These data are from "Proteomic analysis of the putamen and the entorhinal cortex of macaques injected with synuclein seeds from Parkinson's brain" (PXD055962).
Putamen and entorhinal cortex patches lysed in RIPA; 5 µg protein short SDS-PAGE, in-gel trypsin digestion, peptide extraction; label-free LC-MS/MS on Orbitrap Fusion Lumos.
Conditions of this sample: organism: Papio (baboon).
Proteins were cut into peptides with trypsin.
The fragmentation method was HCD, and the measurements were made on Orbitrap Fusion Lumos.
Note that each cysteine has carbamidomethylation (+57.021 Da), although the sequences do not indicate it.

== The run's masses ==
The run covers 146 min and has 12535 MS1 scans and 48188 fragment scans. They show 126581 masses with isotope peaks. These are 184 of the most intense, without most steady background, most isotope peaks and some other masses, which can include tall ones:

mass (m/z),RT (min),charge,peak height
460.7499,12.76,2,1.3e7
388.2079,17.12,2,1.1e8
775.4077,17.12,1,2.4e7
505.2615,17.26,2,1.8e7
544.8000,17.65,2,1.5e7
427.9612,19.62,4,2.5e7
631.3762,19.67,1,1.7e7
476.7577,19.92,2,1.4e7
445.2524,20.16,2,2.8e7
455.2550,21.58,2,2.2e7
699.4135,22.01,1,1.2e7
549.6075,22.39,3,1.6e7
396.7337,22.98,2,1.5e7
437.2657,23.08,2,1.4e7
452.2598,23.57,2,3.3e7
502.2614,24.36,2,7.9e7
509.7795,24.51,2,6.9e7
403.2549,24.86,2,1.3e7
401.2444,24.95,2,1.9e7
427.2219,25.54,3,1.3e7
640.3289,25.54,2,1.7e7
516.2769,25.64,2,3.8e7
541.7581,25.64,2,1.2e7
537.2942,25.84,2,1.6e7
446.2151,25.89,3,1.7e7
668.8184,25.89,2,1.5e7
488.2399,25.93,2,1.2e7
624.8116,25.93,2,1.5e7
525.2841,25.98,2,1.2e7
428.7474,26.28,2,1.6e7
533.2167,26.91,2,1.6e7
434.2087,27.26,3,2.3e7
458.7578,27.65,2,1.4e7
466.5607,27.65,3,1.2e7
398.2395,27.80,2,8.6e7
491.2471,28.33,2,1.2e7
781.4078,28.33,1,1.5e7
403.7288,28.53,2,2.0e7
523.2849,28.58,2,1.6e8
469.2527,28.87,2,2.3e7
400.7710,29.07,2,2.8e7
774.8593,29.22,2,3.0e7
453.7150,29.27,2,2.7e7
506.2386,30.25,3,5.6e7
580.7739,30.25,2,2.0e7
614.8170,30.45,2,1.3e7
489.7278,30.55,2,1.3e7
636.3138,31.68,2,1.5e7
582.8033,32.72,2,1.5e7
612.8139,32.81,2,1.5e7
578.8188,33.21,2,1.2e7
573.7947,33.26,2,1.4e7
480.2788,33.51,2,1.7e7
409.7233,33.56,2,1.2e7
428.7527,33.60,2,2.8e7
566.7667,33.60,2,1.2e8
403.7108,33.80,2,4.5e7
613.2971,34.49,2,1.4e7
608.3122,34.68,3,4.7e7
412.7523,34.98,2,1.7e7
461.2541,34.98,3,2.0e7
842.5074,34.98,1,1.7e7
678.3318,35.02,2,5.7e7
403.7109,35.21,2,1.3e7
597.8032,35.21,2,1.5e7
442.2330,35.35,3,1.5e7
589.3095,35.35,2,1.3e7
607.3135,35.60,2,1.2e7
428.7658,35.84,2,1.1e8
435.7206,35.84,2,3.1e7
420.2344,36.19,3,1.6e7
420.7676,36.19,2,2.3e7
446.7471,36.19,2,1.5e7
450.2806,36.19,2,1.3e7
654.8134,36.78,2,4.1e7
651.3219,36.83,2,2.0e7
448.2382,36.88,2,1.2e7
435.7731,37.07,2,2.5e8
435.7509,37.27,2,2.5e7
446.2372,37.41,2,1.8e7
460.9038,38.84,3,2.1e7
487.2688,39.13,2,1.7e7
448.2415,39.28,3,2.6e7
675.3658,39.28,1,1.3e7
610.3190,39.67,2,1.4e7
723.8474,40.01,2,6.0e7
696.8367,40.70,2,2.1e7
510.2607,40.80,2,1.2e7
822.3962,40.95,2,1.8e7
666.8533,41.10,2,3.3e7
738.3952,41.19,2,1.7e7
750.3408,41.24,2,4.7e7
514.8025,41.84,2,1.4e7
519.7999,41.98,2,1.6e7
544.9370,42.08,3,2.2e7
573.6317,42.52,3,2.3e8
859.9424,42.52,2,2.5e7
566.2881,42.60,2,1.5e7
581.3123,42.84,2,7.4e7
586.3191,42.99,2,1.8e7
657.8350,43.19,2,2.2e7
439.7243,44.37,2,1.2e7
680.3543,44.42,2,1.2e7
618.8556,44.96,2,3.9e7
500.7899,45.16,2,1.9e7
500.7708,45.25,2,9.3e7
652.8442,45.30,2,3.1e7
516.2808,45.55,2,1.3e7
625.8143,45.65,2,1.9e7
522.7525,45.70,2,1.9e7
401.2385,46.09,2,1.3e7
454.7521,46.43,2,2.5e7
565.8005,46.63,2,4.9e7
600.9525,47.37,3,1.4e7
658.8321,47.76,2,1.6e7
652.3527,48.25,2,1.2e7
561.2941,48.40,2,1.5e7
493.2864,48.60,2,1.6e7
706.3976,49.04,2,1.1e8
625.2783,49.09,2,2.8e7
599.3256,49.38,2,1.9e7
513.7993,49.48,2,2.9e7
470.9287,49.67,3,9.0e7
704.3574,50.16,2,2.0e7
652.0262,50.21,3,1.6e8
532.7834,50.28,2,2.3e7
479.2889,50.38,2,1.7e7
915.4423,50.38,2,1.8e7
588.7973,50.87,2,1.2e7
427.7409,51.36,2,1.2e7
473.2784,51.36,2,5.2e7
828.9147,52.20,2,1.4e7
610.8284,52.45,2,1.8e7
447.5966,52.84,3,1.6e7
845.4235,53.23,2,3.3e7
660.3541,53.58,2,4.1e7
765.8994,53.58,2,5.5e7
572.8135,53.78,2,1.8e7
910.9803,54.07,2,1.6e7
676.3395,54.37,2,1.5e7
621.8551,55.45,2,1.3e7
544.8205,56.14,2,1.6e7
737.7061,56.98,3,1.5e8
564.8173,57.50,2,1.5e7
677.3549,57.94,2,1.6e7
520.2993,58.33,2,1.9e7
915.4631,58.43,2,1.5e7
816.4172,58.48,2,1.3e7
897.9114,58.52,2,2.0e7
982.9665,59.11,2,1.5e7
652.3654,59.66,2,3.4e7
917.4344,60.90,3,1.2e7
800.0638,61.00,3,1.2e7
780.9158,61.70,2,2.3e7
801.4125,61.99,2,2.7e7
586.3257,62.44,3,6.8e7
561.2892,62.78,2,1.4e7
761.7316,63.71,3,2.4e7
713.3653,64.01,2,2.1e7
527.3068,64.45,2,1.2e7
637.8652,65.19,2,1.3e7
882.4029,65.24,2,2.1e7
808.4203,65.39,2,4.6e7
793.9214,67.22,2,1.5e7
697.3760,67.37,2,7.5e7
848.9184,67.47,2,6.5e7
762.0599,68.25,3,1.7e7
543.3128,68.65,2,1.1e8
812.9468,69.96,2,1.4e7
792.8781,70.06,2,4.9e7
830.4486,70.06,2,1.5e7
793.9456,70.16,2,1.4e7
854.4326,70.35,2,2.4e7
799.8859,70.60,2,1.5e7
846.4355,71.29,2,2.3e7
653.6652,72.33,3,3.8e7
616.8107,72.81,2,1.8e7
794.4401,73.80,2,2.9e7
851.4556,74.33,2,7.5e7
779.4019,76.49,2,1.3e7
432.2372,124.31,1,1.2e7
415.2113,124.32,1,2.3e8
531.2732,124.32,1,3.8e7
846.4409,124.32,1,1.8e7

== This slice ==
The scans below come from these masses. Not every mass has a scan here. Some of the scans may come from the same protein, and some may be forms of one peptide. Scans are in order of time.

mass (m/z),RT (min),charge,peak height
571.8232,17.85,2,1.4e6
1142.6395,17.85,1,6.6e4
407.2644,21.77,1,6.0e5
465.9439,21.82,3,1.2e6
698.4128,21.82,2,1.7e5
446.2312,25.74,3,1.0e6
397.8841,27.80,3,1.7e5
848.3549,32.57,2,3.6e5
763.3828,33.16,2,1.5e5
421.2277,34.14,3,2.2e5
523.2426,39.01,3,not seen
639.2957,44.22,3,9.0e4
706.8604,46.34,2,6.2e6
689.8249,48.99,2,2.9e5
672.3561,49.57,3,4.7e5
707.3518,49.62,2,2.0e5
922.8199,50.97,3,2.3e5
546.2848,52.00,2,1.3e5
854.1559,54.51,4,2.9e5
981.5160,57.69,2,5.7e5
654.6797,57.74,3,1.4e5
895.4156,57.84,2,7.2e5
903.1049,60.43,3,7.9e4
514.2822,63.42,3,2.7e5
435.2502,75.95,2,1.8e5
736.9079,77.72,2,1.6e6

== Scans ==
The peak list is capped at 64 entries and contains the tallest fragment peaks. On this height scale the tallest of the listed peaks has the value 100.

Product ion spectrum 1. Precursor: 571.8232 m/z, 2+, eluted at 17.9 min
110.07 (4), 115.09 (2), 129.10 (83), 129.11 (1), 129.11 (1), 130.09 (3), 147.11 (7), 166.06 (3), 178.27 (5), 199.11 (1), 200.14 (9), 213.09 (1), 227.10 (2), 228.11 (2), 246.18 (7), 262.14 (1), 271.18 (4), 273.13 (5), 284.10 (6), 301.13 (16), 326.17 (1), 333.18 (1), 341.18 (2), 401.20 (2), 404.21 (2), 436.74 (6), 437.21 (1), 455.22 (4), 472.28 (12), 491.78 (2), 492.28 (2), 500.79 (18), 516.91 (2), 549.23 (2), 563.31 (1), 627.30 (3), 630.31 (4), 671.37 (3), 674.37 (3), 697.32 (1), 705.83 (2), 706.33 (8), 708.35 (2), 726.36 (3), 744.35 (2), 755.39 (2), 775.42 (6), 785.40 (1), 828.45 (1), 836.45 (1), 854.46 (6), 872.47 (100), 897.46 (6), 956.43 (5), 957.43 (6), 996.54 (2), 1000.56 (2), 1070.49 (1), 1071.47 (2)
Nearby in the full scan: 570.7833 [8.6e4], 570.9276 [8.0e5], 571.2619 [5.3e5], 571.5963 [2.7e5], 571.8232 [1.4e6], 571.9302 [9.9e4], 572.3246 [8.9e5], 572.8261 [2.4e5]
Call: AAKPTTTPEVK [very strong, 99%]
Peak assignments:
ion	m/z
a2	115.09
y1-18	129.10
y1-17	130.09
y1	147.11
int PT	199.11
int AK	200.14
int PE	227.10
y2	246.18
b3	271.18
int PEV	326.17
int PTTT	401.20
y8^2	436.74
y4	472.28
y9-18^2	491.78
y9-17^2	492.28
y9^2	500.79
precursor-17^2	563.31
int PTTTPE	627.30
b7	671.37
y6	674.37
y7	775.42
y8-18	854.46
y8	872.47
b9	897.46
b10	996.54
y9	1000.56
Probable second peptide in the scan: YHPDKNPDNPEAADK (3+), giving y2 262.14, b2 301.13, y3 333.18, y4 404.21, y6 630.31, y7 744.35, y9 956.43

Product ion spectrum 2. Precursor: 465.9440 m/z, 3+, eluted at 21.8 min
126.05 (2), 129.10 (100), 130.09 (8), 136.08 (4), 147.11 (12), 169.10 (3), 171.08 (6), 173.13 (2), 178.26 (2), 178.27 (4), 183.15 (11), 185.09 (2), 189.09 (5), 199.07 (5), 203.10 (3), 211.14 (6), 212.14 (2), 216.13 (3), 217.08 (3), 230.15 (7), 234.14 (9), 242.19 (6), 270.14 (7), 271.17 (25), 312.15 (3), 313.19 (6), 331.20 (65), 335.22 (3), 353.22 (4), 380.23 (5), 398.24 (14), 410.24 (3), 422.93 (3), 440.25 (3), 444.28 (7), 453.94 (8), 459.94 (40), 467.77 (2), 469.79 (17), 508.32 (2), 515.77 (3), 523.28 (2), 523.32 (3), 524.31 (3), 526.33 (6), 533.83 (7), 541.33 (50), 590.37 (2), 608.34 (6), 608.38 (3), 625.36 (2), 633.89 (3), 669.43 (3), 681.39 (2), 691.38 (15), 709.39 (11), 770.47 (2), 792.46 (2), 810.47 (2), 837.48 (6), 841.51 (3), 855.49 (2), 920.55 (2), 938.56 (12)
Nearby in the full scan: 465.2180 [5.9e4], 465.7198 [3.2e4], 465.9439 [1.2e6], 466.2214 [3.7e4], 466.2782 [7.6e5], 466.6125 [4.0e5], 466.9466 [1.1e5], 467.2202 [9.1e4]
Call: ESLKPATKPLPSK [very strong, 99%]
Peak assignments:
ion	m/z
y1-18	129.10
y1-17	130.09
y1	147.11
int PA	169.10
int PL-28	183.15
int PS	185.09
a2	189.09
b2-18	199.07
int PL	211.14
int TK-18	212.14
y2-18	216.13
b2	217.08
int TK	230.15
y2	234.14
int LK	242.19
int PAT	270.14
y5^2	271.17
b3-18	312.15
y3-18	313.19
y3	331.20
y6^2	335.22
int KPAT	398.24
y12^3	422.93
b4-18	440.25
y4	444.28
precursor-18^3	459.94
b9-18^2	467.77
y9^2	469.79
y5-18	523.32
y10^2	533.83
y5	541.33
y11^2	590.37
b6-18	608.34
int PATKPL	608.38
b12^2	625.36
y12^2	633.89
y6	669.43
b7-18	709.39
y7	770.47
b8-18	837.48
y8	841.51
b8	855.49
y9-18	920.55
y9	938.56

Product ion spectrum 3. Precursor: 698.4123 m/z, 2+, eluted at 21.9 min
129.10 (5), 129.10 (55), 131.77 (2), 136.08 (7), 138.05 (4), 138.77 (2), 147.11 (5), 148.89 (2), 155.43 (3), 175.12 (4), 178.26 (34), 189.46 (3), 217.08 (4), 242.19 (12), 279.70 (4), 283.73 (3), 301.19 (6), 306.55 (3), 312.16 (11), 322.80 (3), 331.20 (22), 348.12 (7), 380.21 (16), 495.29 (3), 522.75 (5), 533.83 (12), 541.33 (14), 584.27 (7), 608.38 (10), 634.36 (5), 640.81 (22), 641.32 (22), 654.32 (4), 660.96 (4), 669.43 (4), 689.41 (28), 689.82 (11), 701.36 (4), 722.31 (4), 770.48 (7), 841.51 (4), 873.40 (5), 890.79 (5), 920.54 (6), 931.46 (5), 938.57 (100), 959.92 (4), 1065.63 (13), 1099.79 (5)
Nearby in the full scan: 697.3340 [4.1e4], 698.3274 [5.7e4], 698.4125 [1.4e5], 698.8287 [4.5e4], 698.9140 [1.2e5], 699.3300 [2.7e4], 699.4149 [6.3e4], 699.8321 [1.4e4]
Same neutral mass as scan 2, at another charge and at about the same time. The peaks in common include that scan's y1, y3, y5, y6, y7, y8, y9 and y10^2.
Call: ESLKPATKPLPSK [very strong, 99%]
Peak assignments:
ion	m/z
y1-18	129.10
y1	147.11
b2	217.08
int LK	242.19
int ATK	301.19
b3-18	312.16
y3	331.20
int PATKP	495.29
y10^2	533.83
y5	541.33
int PATKPL	608.38
y6	669.43
precursor-18^2	689.41
y7	770.48
y8	841.51
y9	938.57
b10	1065.63

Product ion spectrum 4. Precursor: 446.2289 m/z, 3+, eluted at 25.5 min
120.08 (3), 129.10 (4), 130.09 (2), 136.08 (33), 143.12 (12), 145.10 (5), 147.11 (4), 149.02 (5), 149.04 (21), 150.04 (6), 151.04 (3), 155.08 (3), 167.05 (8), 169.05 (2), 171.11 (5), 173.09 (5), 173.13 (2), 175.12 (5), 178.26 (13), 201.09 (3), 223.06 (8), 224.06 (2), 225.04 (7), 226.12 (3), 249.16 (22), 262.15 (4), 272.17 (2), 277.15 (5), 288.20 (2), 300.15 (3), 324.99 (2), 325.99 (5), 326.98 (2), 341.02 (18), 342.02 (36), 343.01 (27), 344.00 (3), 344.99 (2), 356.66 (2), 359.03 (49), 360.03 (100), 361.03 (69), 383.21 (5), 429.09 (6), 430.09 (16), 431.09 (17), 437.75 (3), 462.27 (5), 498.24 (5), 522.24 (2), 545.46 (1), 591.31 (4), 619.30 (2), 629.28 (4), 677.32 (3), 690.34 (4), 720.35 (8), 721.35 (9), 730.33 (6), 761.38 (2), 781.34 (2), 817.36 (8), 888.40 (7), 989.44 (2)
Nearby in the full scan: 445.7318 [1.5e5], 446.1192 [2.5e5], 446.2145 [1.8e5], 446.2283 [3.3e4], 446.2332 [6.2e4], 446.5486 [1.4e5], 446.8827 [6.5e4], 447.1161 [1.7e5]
Call: VWPPGHSGGTVSR [strong, 90%]
Peak assignments:
ion	m/z
y1	175.12
y2	262.15
b3	383.21
y4	462.27
y12^2	619.30
b7	761.38
Probable second peptide in the scan: YLATASTMDHAR (3+), giving b2 277.15, y4 498.24, y5 629.28, y6 730.33, y7 817.36, y8 888.40, y9 989.44

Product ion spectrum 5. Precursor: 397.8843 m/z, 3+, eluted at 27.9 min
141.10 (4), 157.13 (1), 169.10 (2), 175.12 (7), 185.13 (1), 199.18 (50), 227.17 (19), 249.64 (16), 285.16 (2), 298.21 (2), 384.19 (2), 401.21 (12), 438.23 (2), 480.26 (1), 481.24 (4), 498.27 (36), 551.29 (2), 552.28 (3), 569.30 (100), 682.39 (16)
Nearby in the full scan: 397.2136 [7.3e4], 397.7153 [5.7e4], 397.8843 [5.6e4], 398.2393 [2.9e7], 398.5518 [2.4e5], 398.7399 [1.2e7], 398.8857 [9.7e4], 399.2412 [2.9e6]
Call: no reliable match
Part of the spectrum fits: IIAPPER (2+), giving y1 175.12, b2 227.17, b3 298.21, y3 401.21, y4 498.27, y5 569.30, y6 682.39

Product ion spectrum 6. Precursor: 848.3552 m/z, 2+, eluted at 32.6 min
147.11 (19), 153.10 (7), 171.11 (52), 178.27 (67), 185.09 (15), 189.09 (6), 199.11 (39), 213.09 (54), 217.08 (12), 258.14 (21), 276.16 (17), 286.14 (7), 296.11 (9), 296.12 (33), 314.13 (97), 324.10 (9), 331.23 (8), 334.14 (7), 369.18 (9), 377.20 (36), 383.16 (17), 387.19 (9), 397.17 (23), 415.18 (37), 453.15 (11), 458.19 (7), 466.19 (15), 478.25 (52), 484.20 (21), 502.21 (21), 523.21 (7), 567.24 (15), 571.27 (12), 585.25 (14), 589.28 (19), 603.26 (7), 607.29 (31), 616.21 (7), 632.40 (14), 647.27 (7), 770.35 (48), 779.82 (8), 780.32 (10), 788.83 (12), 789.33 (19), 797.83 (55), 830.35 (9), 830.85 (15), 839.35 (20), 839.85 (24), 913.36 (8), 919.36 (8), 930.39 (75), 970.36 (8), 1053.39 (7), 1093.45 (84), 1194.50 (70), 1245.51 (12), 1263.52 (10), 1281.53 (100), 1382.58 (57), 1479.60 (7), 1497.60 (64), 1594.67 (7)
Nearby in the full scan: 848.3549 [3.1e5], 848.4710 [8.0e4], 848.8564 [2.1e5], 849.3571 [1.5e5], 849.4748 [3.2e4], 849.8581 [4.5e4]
Call: TPDTSTYCYETTEK [very strong, 99%]
Peak assignments:
ion	m/z
y1	147.11
a2	171.11
int PD-28	185.09
int TS	189.09
b2	199.11
int PD	213.09
int DT	217.08
y2-18	258.14
y2	276.16
a3	286.14
int YC-28	296.11
b3-18	296.12
b3	314.13
int YC	324.10
y3	377.20
a4	387.19
b4-18	397.17
b4	415.18
int CYE	453.15
y4	478.25
b5-18	484.20
b5	502.21
b6-18	585.25
y5-18	589.28
b6	603.26
y5	607.29
int YCYE	616.21
y6	770.35
y13-18^2	788.83
y13-17^2	789.33
y13^2	797.83
precursor-18^2	839.35
precursor-17^2	839.85
y7-17	913.36
y7	930.39
y8	1093.45
y9	1194.50
y10-18	1263.52
y10	1281.53
y11	1382.58
y12-18	1479.60
y12	1497.60
y13	1594.67

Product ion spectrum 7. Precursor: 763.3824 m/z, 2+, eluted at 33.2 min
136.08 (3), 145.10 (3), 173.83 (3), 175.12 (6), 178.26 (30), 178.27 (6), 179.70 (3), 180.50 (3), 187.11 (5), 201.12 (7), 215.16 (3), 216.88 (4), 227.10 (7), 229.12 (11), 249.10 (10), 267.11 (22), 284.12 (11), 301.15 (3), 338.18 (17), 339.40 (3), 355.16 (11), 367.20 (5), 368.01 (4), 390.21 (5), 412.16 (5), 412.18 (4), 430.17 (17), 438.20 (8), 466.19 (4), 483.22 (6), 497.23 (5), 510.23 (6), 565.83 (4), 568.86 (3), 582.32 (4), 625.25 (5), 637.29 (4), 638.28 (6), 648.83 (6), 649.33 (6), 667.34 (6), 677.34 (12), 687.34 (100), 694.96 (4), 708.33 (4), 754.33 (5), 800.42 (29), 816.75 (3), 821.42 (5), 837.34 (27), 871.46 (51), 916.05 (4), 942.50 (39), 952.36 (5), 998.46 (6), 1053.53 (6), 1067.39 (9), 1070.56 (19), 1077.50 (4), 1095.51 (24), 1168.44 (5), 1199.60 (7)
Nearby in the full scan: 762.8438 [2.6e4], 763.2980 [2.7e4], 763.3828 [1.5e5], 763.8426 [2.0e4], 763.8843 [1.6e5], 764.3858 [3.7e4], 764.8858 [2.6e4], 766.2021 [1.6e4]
Call: unassigned

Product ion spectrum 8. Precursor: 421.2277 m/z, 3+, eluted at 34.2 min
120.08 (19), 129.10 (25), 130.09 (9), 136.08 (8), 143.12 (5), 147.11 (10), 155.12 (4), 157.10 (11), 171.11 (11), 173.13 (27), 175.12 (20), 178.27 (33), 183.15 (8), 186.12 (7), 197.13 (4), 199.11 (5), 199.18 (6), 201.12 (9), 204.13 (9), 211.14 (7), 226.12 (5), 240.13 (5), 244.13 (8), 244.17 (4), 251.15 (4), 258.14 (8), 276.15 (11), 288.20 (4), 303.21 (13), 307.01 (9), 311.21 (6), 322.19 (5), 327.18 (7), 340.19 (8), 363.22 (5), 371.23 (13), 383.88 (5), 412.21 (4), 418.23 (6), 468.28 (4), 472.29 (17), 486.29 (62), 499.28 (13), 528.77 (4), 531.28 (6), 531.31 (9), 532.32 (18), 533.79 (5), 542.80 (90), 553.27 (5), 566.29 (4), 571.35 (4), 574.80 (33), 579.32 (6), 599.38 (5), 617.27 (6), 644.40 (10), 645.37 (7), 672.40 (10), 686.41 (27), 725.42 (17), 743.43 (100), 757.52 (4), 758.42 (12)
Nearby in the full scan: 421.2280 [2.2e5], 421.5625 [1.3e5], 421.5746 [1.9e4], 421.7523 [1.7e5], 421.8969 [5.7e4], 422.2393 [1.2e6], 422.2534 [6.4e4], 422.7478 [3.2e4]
Call: LSM[+15.9949]RPEPLFR [very strong, 98%]
Peak assignments:
ion	m/z
imm. F	120.08
a2	173.13
y1	175.12
b2	201.12
y2	322.19
y8-64^2	499.28
y8^2	531.28
y4	532.32
y9-64^2	542.80
y9^2	574.80
y6	758.42

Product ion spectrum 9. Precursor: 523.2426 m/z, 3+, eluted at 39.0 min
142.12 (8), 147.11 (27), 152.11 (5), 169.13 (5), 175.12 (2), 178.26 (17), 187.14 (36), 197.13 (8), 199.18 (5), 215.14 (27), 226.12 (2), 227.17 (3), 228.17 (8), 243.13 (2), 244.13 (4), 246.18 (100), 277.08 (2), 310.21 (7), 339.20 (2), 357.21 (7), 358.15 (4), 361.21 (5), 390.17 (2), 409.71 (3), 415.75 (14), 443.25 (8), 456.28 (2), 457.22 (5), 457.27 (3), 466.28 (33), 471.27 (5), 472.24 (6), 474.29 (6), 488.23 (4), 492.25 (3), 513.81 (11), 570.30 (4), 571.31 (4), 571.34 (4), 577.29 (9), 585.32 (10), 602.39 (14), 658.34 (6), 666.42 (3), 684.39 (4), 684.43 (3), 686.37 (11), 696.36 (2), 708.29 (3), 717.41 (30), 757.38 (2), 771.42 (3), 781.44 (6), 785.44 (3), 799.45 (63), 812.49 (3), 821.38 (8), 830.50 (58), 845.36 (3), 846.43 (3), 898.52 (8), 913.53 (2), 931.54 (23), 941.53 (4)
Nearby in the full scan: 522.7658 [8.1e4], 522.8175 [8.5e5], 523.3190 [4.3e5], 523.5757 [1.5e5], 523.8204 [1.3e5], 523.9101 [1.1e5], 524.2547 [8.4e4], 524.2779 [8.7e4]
Call: unassigned
Part of the spectrum fits: LTLDKLDVK (2+), giving y1 147.11, b2 215.14, y2 246.18, y3 361.21, b4 443.25, y4 474.29, b5 571.34, y5 602.39, b6 684.43, y6 717.41, b7 799.45, y7 830.50, b8 898.52, y8 931.54

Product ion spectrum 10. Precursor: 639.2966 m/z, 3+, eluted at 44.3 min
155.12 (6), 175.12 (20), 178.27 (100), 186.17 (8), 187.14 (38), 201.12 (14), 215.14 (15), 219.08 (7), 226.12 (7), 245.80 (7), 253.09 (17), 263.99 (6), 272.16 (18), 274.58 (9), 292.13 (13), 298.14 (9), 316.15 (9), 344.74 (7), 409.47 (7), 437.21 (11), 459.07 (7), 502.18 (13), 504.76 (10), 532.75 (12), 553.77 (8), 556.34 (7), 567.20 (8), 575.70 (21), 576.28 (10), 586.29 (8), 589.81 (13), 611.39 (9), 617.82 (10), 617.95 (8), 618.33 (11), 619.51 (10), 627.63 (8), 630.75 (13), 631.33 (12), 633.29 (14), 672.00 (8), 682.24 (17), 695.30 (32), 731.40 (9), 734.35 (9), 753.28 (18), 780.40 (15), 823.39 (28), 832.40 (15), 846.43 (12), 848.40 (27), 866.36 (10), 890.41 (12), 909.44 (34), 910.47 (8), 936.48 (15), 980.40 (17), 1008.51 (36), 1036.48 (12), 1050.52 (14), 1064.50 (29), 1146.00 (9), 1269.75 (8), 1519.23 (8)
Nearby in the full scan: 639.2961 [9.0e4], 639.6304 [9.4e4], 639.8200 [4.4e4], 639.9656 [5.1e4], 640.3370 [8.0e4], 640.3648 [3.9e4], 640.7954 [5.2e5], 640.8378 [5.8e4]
Call: HDNAEDALNLKEEFDR [very strong, 99%]
Peak assignments:
ion	m/z
y1	175.12
b2	253.09
y3	437.21
y10^2	617.82
y10^2 iso1	618.33
precursor-18^3	633.29
b6	682.24
y5	695.30
b7	753.28
y6	823.39
y14^2	832.40
b8	866.36
y7	936.48
b9	980.40
y8	1050.52

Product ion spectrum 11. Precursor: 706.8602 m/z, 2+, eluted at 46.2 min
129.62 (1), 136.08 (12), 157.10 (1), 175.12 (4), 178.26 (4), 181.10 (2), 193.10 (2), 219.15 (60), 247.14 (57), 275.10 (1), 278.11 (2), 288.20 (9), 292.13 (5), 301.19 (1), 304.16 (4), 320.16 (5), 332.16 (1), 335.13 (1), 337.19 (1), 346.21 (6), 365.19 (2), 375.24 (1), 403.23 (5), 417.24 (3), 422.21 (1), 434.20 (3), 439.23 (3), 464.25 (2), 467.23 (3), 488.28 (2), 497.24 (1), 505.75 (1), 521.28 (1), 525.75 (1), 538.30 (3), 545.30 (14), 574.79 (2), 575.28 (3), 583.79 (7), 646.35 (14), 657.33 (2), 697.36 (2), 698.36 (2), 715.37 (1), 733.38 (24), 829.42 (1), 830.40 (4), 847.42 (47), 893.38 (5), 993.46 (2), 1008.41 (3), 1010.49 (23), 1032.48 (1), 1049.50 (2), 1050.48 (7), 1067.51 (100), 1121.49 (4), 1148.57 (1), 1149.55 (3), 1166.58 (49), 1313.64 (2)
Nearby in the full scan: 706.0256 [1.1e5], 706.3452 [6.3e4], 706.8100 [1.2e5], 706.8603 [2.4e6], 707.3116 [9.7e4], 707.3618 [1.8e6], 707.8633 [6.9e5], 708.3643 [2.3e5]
Call: VFVGYNSTGAELR [very strong, 99%]
Peak assignments:
ion	m/z
imm. Y	136.08
int VG	157.10
y1	175.12
a2	219.15
b2	247.14
int YN	278.11
y2	288.20
int FVG	304.16
int VGY	320.16
int GYN	335.13
b3	346.21
a4	375.24
b4	403.23
y3	417.24
int VGYN	434.20
int FVGY	467.23
y4	488.28
y9-17^2	497.24
y9^2	505.75
y5	545.30
y11-18^2	574.79
y11-17^2	575.28
y11^2	583.79
y6	646.35
y12^2	657.33
y7-18	715.37
y7	733.38
y8-18	829.42
y8-17	830.40
y8	847.42
y9-17	993.46
y9	1010.49
y10-18	1049.50
y10-17	1050.48
y10	1067.51
y11-18	1148.57
y11-17	1149.55
y11	1166.58
y12	1313.64

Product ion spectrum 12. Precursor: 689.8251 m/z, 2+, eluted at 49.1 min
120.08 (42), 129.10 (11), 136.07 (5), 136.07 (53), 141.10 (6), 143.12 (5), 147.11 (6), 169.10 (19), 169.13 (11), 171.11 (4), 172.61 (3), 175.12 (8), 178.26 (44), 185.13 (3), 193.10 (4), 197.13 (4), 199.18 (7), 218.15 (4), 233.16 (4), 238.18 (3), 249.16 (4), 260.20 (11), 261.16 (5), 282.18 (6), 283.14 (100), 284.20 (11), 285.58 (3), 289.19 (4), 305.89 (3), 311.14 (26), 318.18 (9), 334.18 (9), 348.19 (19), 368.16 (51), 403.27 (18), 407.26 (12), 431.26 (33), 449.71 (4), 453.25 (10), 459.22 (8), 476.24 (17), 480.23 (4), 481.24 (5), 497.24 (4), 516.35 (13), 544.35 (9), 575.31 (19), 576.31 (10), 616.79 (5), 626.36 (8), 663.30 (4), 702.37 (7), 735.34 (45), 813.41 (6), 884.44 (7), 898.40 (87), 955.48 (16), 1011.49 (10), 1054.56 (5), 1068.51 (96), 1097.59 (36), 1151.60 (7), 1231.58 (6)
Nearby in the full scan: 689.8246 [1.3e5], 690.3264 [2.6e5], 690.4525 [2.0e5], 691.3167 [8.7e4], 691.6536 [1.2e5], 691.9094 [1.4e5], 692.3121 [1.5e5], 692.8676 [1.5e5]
Call: VAYFYCLSNNK [very strong, 98%]
Peak assignments:
ion	m/z
imm. F	120.08
y1-18	129.10
imm. Y	136.07
a2	143.12
y1	147.11
b2	171.11
y2	261.16
b3	334.18
y7^2	449.71
a4	453.25
b4	481.24
y5	575.31
y6	735.34
y7	898.40

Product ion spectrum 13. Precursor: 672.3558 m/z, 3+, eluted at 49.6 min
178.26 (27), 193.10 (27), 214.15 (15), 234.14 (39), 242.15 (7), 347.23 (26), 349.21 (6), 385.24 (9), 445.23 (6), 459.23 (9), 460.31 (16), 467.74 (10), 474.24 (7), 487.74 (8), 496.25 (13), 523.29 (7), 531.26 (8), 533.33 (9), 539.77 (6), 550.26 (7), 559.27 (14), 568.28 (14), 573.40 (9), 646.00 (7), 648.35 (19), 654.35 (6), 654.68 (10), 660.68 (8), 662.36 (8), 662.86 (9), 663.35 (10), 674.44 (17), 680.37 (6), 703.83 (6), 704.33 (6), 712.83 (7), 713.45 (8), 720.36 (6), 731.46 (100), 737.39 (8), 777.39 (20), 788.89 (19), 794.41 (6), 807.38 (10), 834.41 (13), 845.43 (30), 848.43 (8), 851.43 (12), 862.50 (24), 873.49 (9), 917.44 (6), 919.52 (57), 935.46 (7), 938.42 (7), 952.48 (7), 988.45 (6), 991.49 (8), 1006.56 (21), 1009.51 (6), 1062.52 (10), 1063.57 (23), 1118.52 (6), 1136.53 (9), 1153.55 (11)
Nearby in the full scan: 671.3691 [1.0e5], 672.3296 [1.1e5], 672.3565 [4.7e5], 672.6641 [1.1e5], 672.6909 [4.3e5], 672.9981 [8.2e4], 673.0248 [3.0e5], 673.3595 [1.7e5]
Call: YVVVDSGGGTVDLTVHQIR [strong, 90%]
Peak assignments:
ion	m/z
y12^2	648.35
b6	663.35
b7	720.36
b8	777.39
b9	834.41
b10-18	917.44
b10	935.46

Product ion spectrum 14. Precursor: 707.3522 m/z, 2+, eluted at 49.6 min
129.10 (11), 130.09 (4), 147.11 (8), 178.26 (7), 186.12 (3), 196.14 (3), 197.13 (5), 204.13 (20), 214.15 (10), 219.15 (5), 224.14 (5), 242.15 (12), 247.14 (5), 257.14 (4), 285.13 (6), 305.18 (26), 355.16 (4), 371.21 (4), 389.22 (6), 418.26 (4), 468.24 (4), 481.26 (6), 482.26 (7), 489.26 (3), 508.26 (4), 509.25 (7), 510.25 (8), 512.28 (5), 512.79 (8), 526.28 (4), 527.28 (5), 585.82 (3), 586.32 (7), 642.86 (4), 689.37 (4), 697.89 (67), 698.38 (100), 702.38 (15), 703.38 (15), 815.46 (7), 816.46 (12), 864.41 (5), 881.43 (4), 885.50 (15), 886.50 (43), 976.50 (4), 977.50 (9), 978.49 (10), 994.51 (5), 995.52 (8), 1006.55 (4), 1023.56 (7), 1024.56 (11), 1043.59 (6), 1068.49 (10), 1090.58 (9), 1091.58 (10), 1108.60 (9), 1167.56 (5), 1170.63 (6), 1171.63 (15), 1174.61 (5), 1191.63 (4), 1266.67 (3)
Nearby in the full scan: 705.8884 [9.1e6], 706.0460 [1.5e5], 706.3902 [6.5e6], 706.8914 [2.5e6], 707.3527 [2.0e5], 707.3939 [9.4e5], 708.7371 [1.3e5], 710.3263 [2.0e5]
Call: no reliable match

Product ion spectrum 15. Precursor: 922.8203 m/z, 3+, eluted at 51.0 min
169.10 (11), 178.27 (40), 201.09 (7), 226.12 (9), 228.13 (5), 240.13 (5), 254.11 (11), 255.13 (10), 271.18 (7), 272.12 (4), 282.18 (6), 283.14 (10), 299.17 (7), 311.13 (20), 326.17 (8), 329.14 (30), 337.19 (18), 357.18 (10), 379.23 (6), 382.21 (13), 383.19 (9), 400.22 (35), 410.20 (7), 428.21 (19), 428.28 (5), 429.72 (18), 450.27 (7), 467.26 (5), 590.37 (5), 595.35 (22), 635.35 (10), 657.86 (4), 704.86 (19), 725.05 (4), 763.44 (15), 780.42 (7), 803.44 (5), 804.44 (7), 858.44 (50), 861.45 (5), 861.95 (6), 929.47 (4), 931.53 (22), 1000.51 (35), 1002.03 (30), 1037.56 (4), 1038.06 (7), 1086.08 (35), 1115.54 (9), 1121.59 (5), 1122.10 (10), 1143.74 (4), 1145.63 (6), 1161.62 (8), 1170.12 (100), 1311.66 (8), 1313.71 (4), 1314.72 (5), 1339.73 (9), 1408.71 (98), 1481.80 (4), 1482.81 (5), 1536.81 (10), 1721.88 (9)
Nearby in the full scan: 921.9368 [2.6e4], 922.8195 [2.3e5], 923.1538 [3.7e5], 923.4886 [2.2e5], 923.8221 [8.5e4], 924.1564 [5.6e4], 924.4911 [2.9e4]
Call: EAAGVPAPAPLAGQKPPVDAAPGGGSGALSR [very strong, 99%]
Peak assignments:
ion	m/z
int PA	169.10
b2	201.09
int APG	226.12
int AGV	228.13
int APA	240.13
b3-18	254.11
b3	272.12
int APL	282.18
int APGG	283.14
int AAGV	299.17
b4-18	311.13
b4	329.14
int PAPA	337.19
int VDAA	357.18
int PAPL	379.23
int PVDA	383.19
a5	400.22
b5-18	410.20
b5	428.21
y10^2	429.72
int PAPLA	450.27
int PLAGQ	467.26
int PLAGQK	595.35
y16^2	704.86
y10	858.44
b10	861.45
y11	929.47
y12	1000.51
y22^2	1002.03
y23^2	1037.56
y23^2 iso1	1038.06
y24^2	1086.08
y13	1115.54
y25^2	1121.59
y26-17^2	1161.62
y26^2	1170.12
y15	1311.66
y16	1408.71
y17	1536.81
y19	1721.88

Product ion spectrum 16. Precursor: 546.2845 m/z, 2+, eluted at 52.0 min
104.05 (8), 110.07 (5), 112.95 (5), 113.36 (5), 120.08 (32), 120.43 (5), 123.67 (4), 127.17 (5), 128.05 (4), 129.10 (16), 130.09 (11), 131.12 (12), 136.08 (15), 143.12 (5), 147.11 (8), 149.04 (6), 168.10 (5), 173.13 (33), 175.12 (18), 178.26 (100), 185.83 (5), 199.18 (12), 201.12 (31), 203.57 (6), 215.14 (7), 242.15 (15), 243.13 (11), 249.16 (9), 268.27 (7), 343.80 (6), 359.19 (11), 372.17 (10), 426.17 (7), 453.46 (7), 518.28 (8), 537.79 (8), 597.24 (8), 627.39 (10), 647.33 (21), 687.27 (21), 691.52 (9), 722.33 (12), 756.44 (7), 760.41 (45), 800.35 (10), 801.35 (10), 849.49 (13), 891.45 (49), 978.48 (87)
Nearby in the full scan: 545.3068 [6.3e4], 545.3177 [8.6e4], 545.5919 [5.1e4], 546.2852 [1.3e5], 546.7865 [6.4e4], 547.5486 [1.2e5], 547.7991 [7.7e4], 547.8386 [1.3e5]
Call: ISMIEELEK [very strong, 99%]
Peak assignments:
ion	m/z
imm. M	104.05
y1-18	129.10
y1-17	130.09
y1	147.11
a2	173.13
b2	201.12
int IEE	372.17
y4	518.28
y5	647.33
y6	760.41
y7	891.45
y8	978.48

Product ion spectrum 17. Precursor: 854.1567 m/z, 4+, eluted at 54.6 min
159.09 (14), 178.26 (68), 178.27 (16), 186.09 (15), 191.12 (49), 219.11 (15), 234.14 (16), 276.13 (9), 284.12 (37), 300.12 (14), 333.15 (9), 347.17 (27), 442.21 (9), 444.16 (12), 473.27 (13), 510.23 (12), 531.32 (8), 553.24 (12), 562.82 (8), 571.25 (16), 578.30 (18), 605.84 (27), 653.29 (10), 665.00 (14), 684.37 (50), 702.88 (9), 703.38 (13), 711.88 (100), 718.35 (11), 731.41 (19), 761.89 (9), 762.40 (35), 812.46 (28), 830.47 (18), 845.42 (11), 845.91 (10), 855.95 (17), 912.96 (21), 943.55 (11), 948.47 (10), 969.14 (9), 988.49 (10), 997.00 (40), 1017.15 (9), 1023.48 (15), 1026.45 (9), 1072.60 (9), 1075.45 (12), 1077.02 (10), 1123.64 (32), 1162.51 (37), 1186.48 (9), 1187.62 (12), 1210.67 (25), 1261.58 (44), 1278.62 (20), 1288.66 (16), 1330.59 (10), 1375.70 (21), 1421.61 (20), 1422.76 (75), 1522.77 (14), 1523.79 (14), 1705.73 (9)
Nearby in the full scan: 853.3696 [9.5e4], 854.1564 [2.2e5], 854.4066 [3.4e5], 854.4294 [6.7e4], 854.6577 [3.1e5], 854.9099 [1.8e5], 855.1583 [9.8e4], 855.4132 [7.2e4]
Call: AFQYVETHGEVCPADWTPDSPTIKPNPAASK [very strong, 99%]
Peak assignments:
ion	m/z
imm. W	159.09
a2	191.12
b2	219.11
y2	234.14
int FQ	276.13
int PAD	284.12
int PDS	300.12
b3	347.17
int CPAD	444.16
y5	473.27
b4	510.23
int PADWT	571.25
y12^2	605.84
y19^3	665.00
y7	684.37
y14-18^2	702.88
y14-18^2 iso1	703.38
y14^2	711.88
y20^3	718.35
y15^2	762.40
y8	812.46
y17^2	912.96
y18^2	948.47
y19-17^2	988.49
y19^2	997.00
y20^2	1077.02
y11	1123.64
b10	1162.51
y12	1210.67
b11	1261.58
b12	1421.61
y14	1422.76
y15	1523.79
Probable second peptide in the scan: GQFSTDELVAEVEKR (2+), giving b2 186.09, b3 333.15, y4 531.32, y6 731.41, y7 830.47, y8 943.55, y9 1072.60, y10 1187.62, y12 1375.70, y13 1522.77

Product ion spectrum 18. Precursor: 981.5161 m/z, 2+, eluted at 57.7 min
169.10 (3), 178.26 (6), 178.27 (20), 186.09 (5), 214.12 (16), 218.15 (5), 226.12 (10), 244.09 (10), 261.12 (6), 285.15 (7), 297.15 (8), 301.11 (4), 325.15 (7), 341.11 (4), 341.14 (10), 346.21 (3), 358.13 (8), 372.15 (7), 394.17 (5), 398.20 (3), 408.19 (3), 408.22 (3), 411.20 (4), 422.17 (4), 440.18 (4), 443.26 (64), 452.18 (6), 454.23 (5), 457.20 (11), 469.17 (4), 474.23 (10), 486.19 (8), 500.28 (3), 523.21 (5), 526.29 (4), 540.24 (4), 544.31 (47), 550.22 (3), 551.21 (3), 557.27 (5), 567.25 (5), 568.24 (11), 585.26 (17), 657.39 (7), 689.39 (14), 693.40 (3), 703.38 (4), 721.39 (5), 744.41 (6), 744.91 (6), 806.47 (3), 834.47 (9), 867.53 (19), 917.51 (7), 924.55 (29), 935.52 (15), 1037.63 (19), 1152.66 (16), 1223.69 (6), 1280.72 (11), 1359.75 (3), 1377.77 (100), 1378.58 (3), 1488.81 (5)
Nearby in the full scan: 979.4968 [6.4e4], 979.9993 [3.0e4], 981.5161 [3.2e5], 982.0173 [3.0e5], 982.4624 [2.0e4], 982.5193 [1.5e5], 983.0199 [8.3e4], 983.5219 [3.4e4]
Call: VNAGDQPGADLGPLITPQAK [very strong, 99%]
Peak assignments:
ion	m/z
int NA	186.09
b2	214.12
y2	218.15
int QP	226.12
int DQ	244.09
b3	285.15
int PQA	297.15
int GDQ	301.11
b4-17	325.15
int DQP	341.14
y3	346.21
int NAGD	358.13
int AGDQ	372.15
int TPQA	398.20
b5-17	440.18
y4	443.26
int PGADL	454.23
b5	457.20
y5-18	526.29
y5	544.31
a6	557.27
b6-18	567.25
b6-17	568.24
b6	585.26
y6	657.39
y14^2	689.39
y15-18^2	744.41
y15-18^2 iso1	744.91
y8	867.53
y9	924.55
y10	1037.63
y11	1152.66
y12	1223.69
y13	1280.72
y14-18	1359.75
y14	1377.77
y15-17	1488.81

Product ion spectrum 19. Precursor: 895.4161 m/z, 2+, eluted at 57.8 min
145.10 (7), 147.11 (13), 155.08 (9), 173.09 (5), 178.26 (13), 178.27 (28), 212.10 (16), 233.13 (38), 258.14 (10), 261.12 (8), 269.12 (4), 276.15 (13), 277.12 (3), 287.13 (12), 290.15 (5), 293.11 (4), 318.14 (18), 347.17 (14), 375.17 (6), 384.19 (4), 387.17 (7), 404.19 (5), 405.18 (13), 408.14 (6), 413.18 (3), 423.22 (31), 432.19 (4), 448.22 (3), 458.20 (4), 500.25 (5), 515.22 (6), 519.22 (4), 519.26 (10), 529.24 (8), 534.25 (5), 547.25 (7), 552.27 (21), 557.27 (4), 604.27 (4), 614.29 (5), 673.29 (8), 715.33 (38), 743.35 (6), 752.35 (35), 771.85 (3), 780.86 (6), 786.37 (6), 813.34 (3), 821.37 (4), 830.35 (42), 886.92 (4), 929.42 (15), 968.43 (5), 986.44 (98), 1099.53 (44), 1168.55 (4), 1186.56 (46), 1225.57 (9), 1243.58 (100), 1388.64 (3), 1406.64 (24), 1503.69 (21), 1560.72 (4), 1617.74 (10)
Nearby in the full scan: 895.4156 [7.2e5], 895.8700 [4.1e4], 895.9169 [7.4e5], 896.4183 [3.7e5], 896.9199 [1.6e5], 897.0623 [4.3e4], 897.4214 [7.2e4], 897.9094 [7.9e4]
Call: ATGGPYGSLGVDYEFEK [very strong, 99%]
Peak assignments:
ion	m/z
a2	145.10
y1	147.11
b2-18	155.08
b2	173.09
b3-18	212.10
int PY-28	233.13
y2-18	258.14
int PY	261.12
b4-18	269.12
y2	276.15
int EF	277.12
b4	287.13
int YE	293.11
int GPY	318.14
int GGPY	375.17
b5	384.19
int PYGS	405.18
int DYE	408.14
y3	423.22
a6	519.26
b6-18	529.24
y4-18	534.25
b6	547.25
y4	552.27
b7	604.27
b8-18	673.29
y5	715.33
y13-18^2	743.35
y13^2	752.35
y14-18^2	771.85
y14^2	780.86
b9-18	786.37
y6	830.35
y7	929.42
y8-18	968.43
y8	986.44
y9	1099.53
y10-18	1168.55
y10	1186.56
y11-18	1225.57
y11	1243.58
y12-18	1388.64
y12	1406.64
y13	1503.69
y14	1560.72
y15	1617.74

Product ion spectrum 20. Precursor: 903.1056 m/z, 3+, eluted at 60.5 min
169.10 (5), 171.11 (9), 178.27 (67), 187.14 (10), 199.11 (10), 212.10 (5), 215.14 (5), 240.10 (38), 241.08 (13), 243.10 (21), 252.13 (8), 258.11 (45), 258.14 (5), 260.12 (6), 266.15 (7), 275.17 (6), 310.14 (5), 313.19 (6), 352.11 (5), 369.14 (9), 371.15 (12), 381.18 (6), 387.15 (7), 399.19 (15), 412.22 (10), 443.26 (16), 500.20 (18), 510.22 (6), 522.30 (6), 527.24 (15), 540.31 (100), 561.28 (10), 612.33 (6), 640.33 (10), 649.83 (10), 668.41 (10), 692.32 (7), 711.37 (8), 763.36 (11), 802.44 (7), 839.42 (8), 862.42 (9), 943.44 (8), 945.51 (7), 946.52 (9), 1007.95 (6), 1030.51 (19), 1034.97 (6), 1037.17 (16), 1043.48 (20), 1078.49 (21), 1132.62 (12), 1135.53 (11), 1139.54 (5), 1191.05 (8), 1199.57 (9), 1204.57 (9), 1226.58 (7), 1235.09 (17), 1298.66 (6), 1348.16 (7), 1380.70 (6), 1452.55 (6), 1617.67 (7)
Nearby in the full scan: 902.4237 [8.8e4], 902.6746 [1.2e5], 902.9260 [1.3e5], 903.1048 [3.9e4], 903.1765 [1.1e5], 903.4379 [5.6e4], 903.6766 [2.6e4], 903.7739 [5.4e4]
Call: TITSQWKEEDATLSSPAVAMPTMGR [strong, 90%]
Peak assignments:
ion	m/z
a2	187.14
b2	215.14
y5	561.28
y6	692.32
y7	763.36
y8	862.42
y10	1030.51
y12	1204.57

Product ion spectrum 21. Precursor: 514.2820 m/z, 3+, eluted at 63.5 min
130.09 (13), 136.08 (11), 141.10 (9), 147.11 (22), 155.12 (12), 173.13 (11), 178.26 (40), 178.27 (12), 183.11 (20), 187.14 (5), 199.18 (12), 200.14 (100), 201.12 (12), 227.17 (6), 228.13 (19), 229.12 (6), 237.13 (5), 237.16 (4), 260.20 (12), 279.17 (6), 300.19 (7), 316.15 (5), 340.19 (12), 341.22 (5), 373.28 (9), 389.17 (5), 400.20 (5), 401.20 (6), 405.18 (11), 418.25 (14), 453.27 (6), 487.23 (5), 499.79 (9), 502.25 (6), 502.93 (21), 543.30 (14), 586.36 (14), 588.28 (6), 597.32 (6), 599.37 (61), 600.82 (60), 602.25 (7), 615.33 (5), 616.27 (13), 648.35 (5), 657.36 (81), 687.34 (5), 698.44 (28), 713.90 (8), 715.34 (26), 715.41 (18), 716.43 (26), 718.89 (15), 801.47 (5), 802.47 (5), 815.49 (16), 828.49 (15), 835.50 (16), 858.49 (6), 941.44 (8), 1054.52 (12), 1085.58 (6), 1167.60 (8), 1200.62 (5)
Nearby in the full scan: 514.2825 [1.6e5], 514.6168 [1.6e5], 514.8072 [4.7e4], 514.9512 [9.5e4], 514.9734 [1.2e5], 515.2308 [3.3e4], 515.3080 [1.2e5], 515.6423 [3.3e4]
Call: NLLDSYHVPELIK [very strong, 99%]
Peak assignments:
ion	m/z
y1-17	130.09
imm. Y	136.08
y1	147.11
y3^2	187.14
int LL-28	199.18
a2	200.14
int LD-28	201.12
int LL	227.17
b2	228.13
int LD	229.12
int HV	237.13
y2	260.20
y5^2	300.19
int LDS	316.15
int PEL	340.19
b3	341.22
y3	373.28
int YHV	400.20
y7^2	418.25
int PELI	453.27
int SYHV	487.23
y8^2	499.79
y9^2	543.30
y5	599.37
y10^2	600.82
y11-18^2	648.35
y11^2	657.36
y6	698.44
y12^2	713.90
y7	835.50
y10	1200.62
Probable second peptide in the scan: ITSEALLVTQQLVK (3+), giving b5 502.25, b6 615.33, y6 716.43, y7 815.49

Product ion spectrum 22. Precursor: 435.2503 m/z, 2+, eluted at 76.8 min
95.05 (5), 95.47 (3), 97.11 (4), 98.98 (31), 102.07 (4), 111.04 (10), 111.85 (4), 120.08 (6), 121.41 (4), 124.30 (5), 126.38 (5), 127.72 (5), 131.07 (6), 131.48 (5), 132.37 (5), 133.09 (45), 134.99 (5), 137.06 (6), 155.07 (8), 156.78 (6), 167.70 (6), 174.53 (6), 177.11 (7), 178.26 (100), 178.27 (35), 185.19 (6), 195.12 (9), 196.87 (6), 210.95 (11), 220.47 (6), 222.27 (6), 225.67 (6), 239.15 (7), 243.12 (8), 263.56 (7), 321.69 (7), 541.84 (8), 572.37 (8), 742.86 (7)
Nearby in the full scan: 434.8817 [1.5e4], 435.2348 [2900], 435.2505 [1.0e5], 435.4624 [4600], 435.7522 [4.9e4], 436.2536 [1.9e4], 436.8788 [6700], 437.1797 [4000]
Call: [-17.0265]-QSVARGLR [weak, 60%]
Peak assignments:
ion	m/z
y5	572.37

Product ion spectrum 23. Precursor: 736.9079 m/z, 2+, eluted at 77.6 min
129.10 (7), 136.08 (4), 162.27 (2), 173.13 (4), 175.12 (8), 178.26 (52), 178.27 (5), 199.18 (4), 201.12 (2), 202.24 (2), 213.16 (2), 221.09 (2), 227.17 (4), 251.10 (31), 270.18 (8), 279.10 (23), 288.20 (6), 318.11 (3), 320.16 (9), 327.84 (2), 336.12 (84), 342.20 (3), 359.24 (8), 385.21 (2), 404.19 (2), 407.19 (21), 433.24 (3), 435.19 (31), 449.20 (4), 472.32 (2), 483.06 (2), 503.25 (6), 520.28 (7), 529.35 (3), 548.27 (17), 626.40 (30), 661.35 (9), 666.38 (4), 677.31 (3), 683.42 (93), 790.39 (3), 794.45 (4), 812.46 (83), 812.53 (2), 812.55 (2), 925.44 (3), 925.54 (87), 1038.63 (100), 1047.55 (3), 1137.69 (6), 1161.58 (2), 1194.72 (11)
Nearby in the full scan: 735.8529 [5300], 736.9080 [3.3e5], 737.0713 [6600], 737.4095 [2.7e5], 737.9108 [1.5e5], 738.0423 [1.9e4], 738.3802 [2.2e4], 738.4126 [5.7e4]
Call: DYGVLLEGPGLALR [very strong, 99%]
Peak assignments:
ion	m/z
imm. Y	136.08
y1	175.12
int LL-28	199.18
int VL	213.16
int YG	221.09
int LL	227.17
a2	251.10
int GVL	270.18
b2	279.10
y2	288.20
b3-18	318.11
int YGV	320.16
b3	336.12
y3	359.24
a4	407.19
int YGVL	433.24
b4	435.19
y4	472.32
a5	520.28
y5	529.35
b5	548.27
y6	626.40
b6	661.35
y7-17	666.38
y7	683.42
b7	790.39
y8-18	794.45
y8	812.46
y9	925.54
y10	1038.63
y11	1137.69
y12	1194.72

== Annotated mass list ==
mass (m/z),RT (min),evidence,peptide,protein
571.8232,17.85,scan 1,AAKPTTTPEVK,MAP1B
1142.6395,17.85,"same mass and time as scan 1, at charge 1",AAKPTTTPEVK,MAP1B
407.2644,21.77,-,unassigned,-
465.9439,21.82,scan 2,ESLKPATKPLPSK,MAP1B
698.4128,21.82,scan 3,ESLKPATKPLPSK,MAP1B
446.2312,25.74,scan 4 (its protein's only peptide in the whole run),VWPPGHSGGTVSR,ZNF341 (rests on one peptide)
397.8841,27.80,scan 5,unassigned,-
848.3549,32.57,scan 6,TPDTSTYCYETTEK,MAP1B
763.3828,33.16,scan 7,unassigned,-
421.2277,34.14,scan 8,LSM[+15.9949]RPEPLFR,MAP1B
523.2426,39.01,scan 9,unassigned,-
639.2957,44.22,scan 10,HDNAEDALNLKEEFDR,LRPPRC
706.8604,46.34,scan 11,VFVGYNSTGAELR,SYT1
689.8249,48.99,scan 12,VAYFYCLSNNK,ZFYVE26
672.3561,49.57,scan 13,YVVVDSGGGTVDLTVHQIR,HSPA12A
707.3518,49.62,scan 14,unassigned,-
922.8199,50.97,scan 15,EAAGVPAPAPLAGQKPPVDAAPGGGSGALSR,Protein bassoon (A0A096NDF4)
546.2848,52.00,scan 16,ISMIEELEK,KARS1
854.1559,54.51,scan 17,AFQYVETHGEVCPADWTPDSPTIKPNPAASK,PRDX3
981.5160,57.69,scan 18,VNAGDQPGADLGPLITPQAK,ALDH6A1
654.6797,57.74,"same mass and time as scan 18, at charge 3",VNAGDQPGADLGPLITPQAK,ALDH6A1
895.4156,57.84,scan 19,ATGGPYGSLGVDYEFEK,HSPA12A
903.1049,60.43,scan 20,TITSQWKEEDATLSSPAVAMPTMGR,ALDH6A1
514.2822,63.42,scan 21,NLLDSYHVPELIK,LRPPRC
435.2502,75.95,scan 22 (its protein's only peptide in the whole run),[-17.0265]-QSVARGLR (uncertain),"ARHGAP23, if the peptide is right (rests on one peptide)"
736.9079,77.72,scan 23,DYGVLLEGPGLALR,PRDX3

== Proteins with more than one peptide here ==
- Scans 1, 2, 3, 6 and 8: 4 peptides of Microtubule associated protein 1B (MAP1B, A0A096NBM8, Papio anubis). These scans cover residues 507-516, 659-671, 2150-2163 and 2415-2425 of its 2584 residues.
- Scans 10 and 21: 2 peptides of Leucine-rich PPR motif-containing protein, mitochondrial (LRPPRC, A0A096N260, Papio anubis). These scans cover residues 692-704 and 788-803 of its 1461 residues.
- Scans 13 and 19: 2 peptides of Heat shock 70 kDa protein 12A (HSPA12A, A0A2I3LY16, Papio anubis). These scans cover residues 328-346 and 358-374 of its 692 residues.
- Scans 17 and 23: 2 peptides of Thioredoxin-dependent peroxide reductase, mitochondrial (PRDX3, A0A8I5N6R9, Papio anubis). These scans cover residues 220-233 and 267-297 of its 305 residues.
- Scans 18 and 20: 2 peptides of Methylmalonate-semialdehyde/malonate-semialdehyde dehydrogenase [acylating], mitochondrial (ALDH6A1, A0A096N5G8, Papio anubis). These scans cover residues 347-366 and 513-537 of its 537 residues.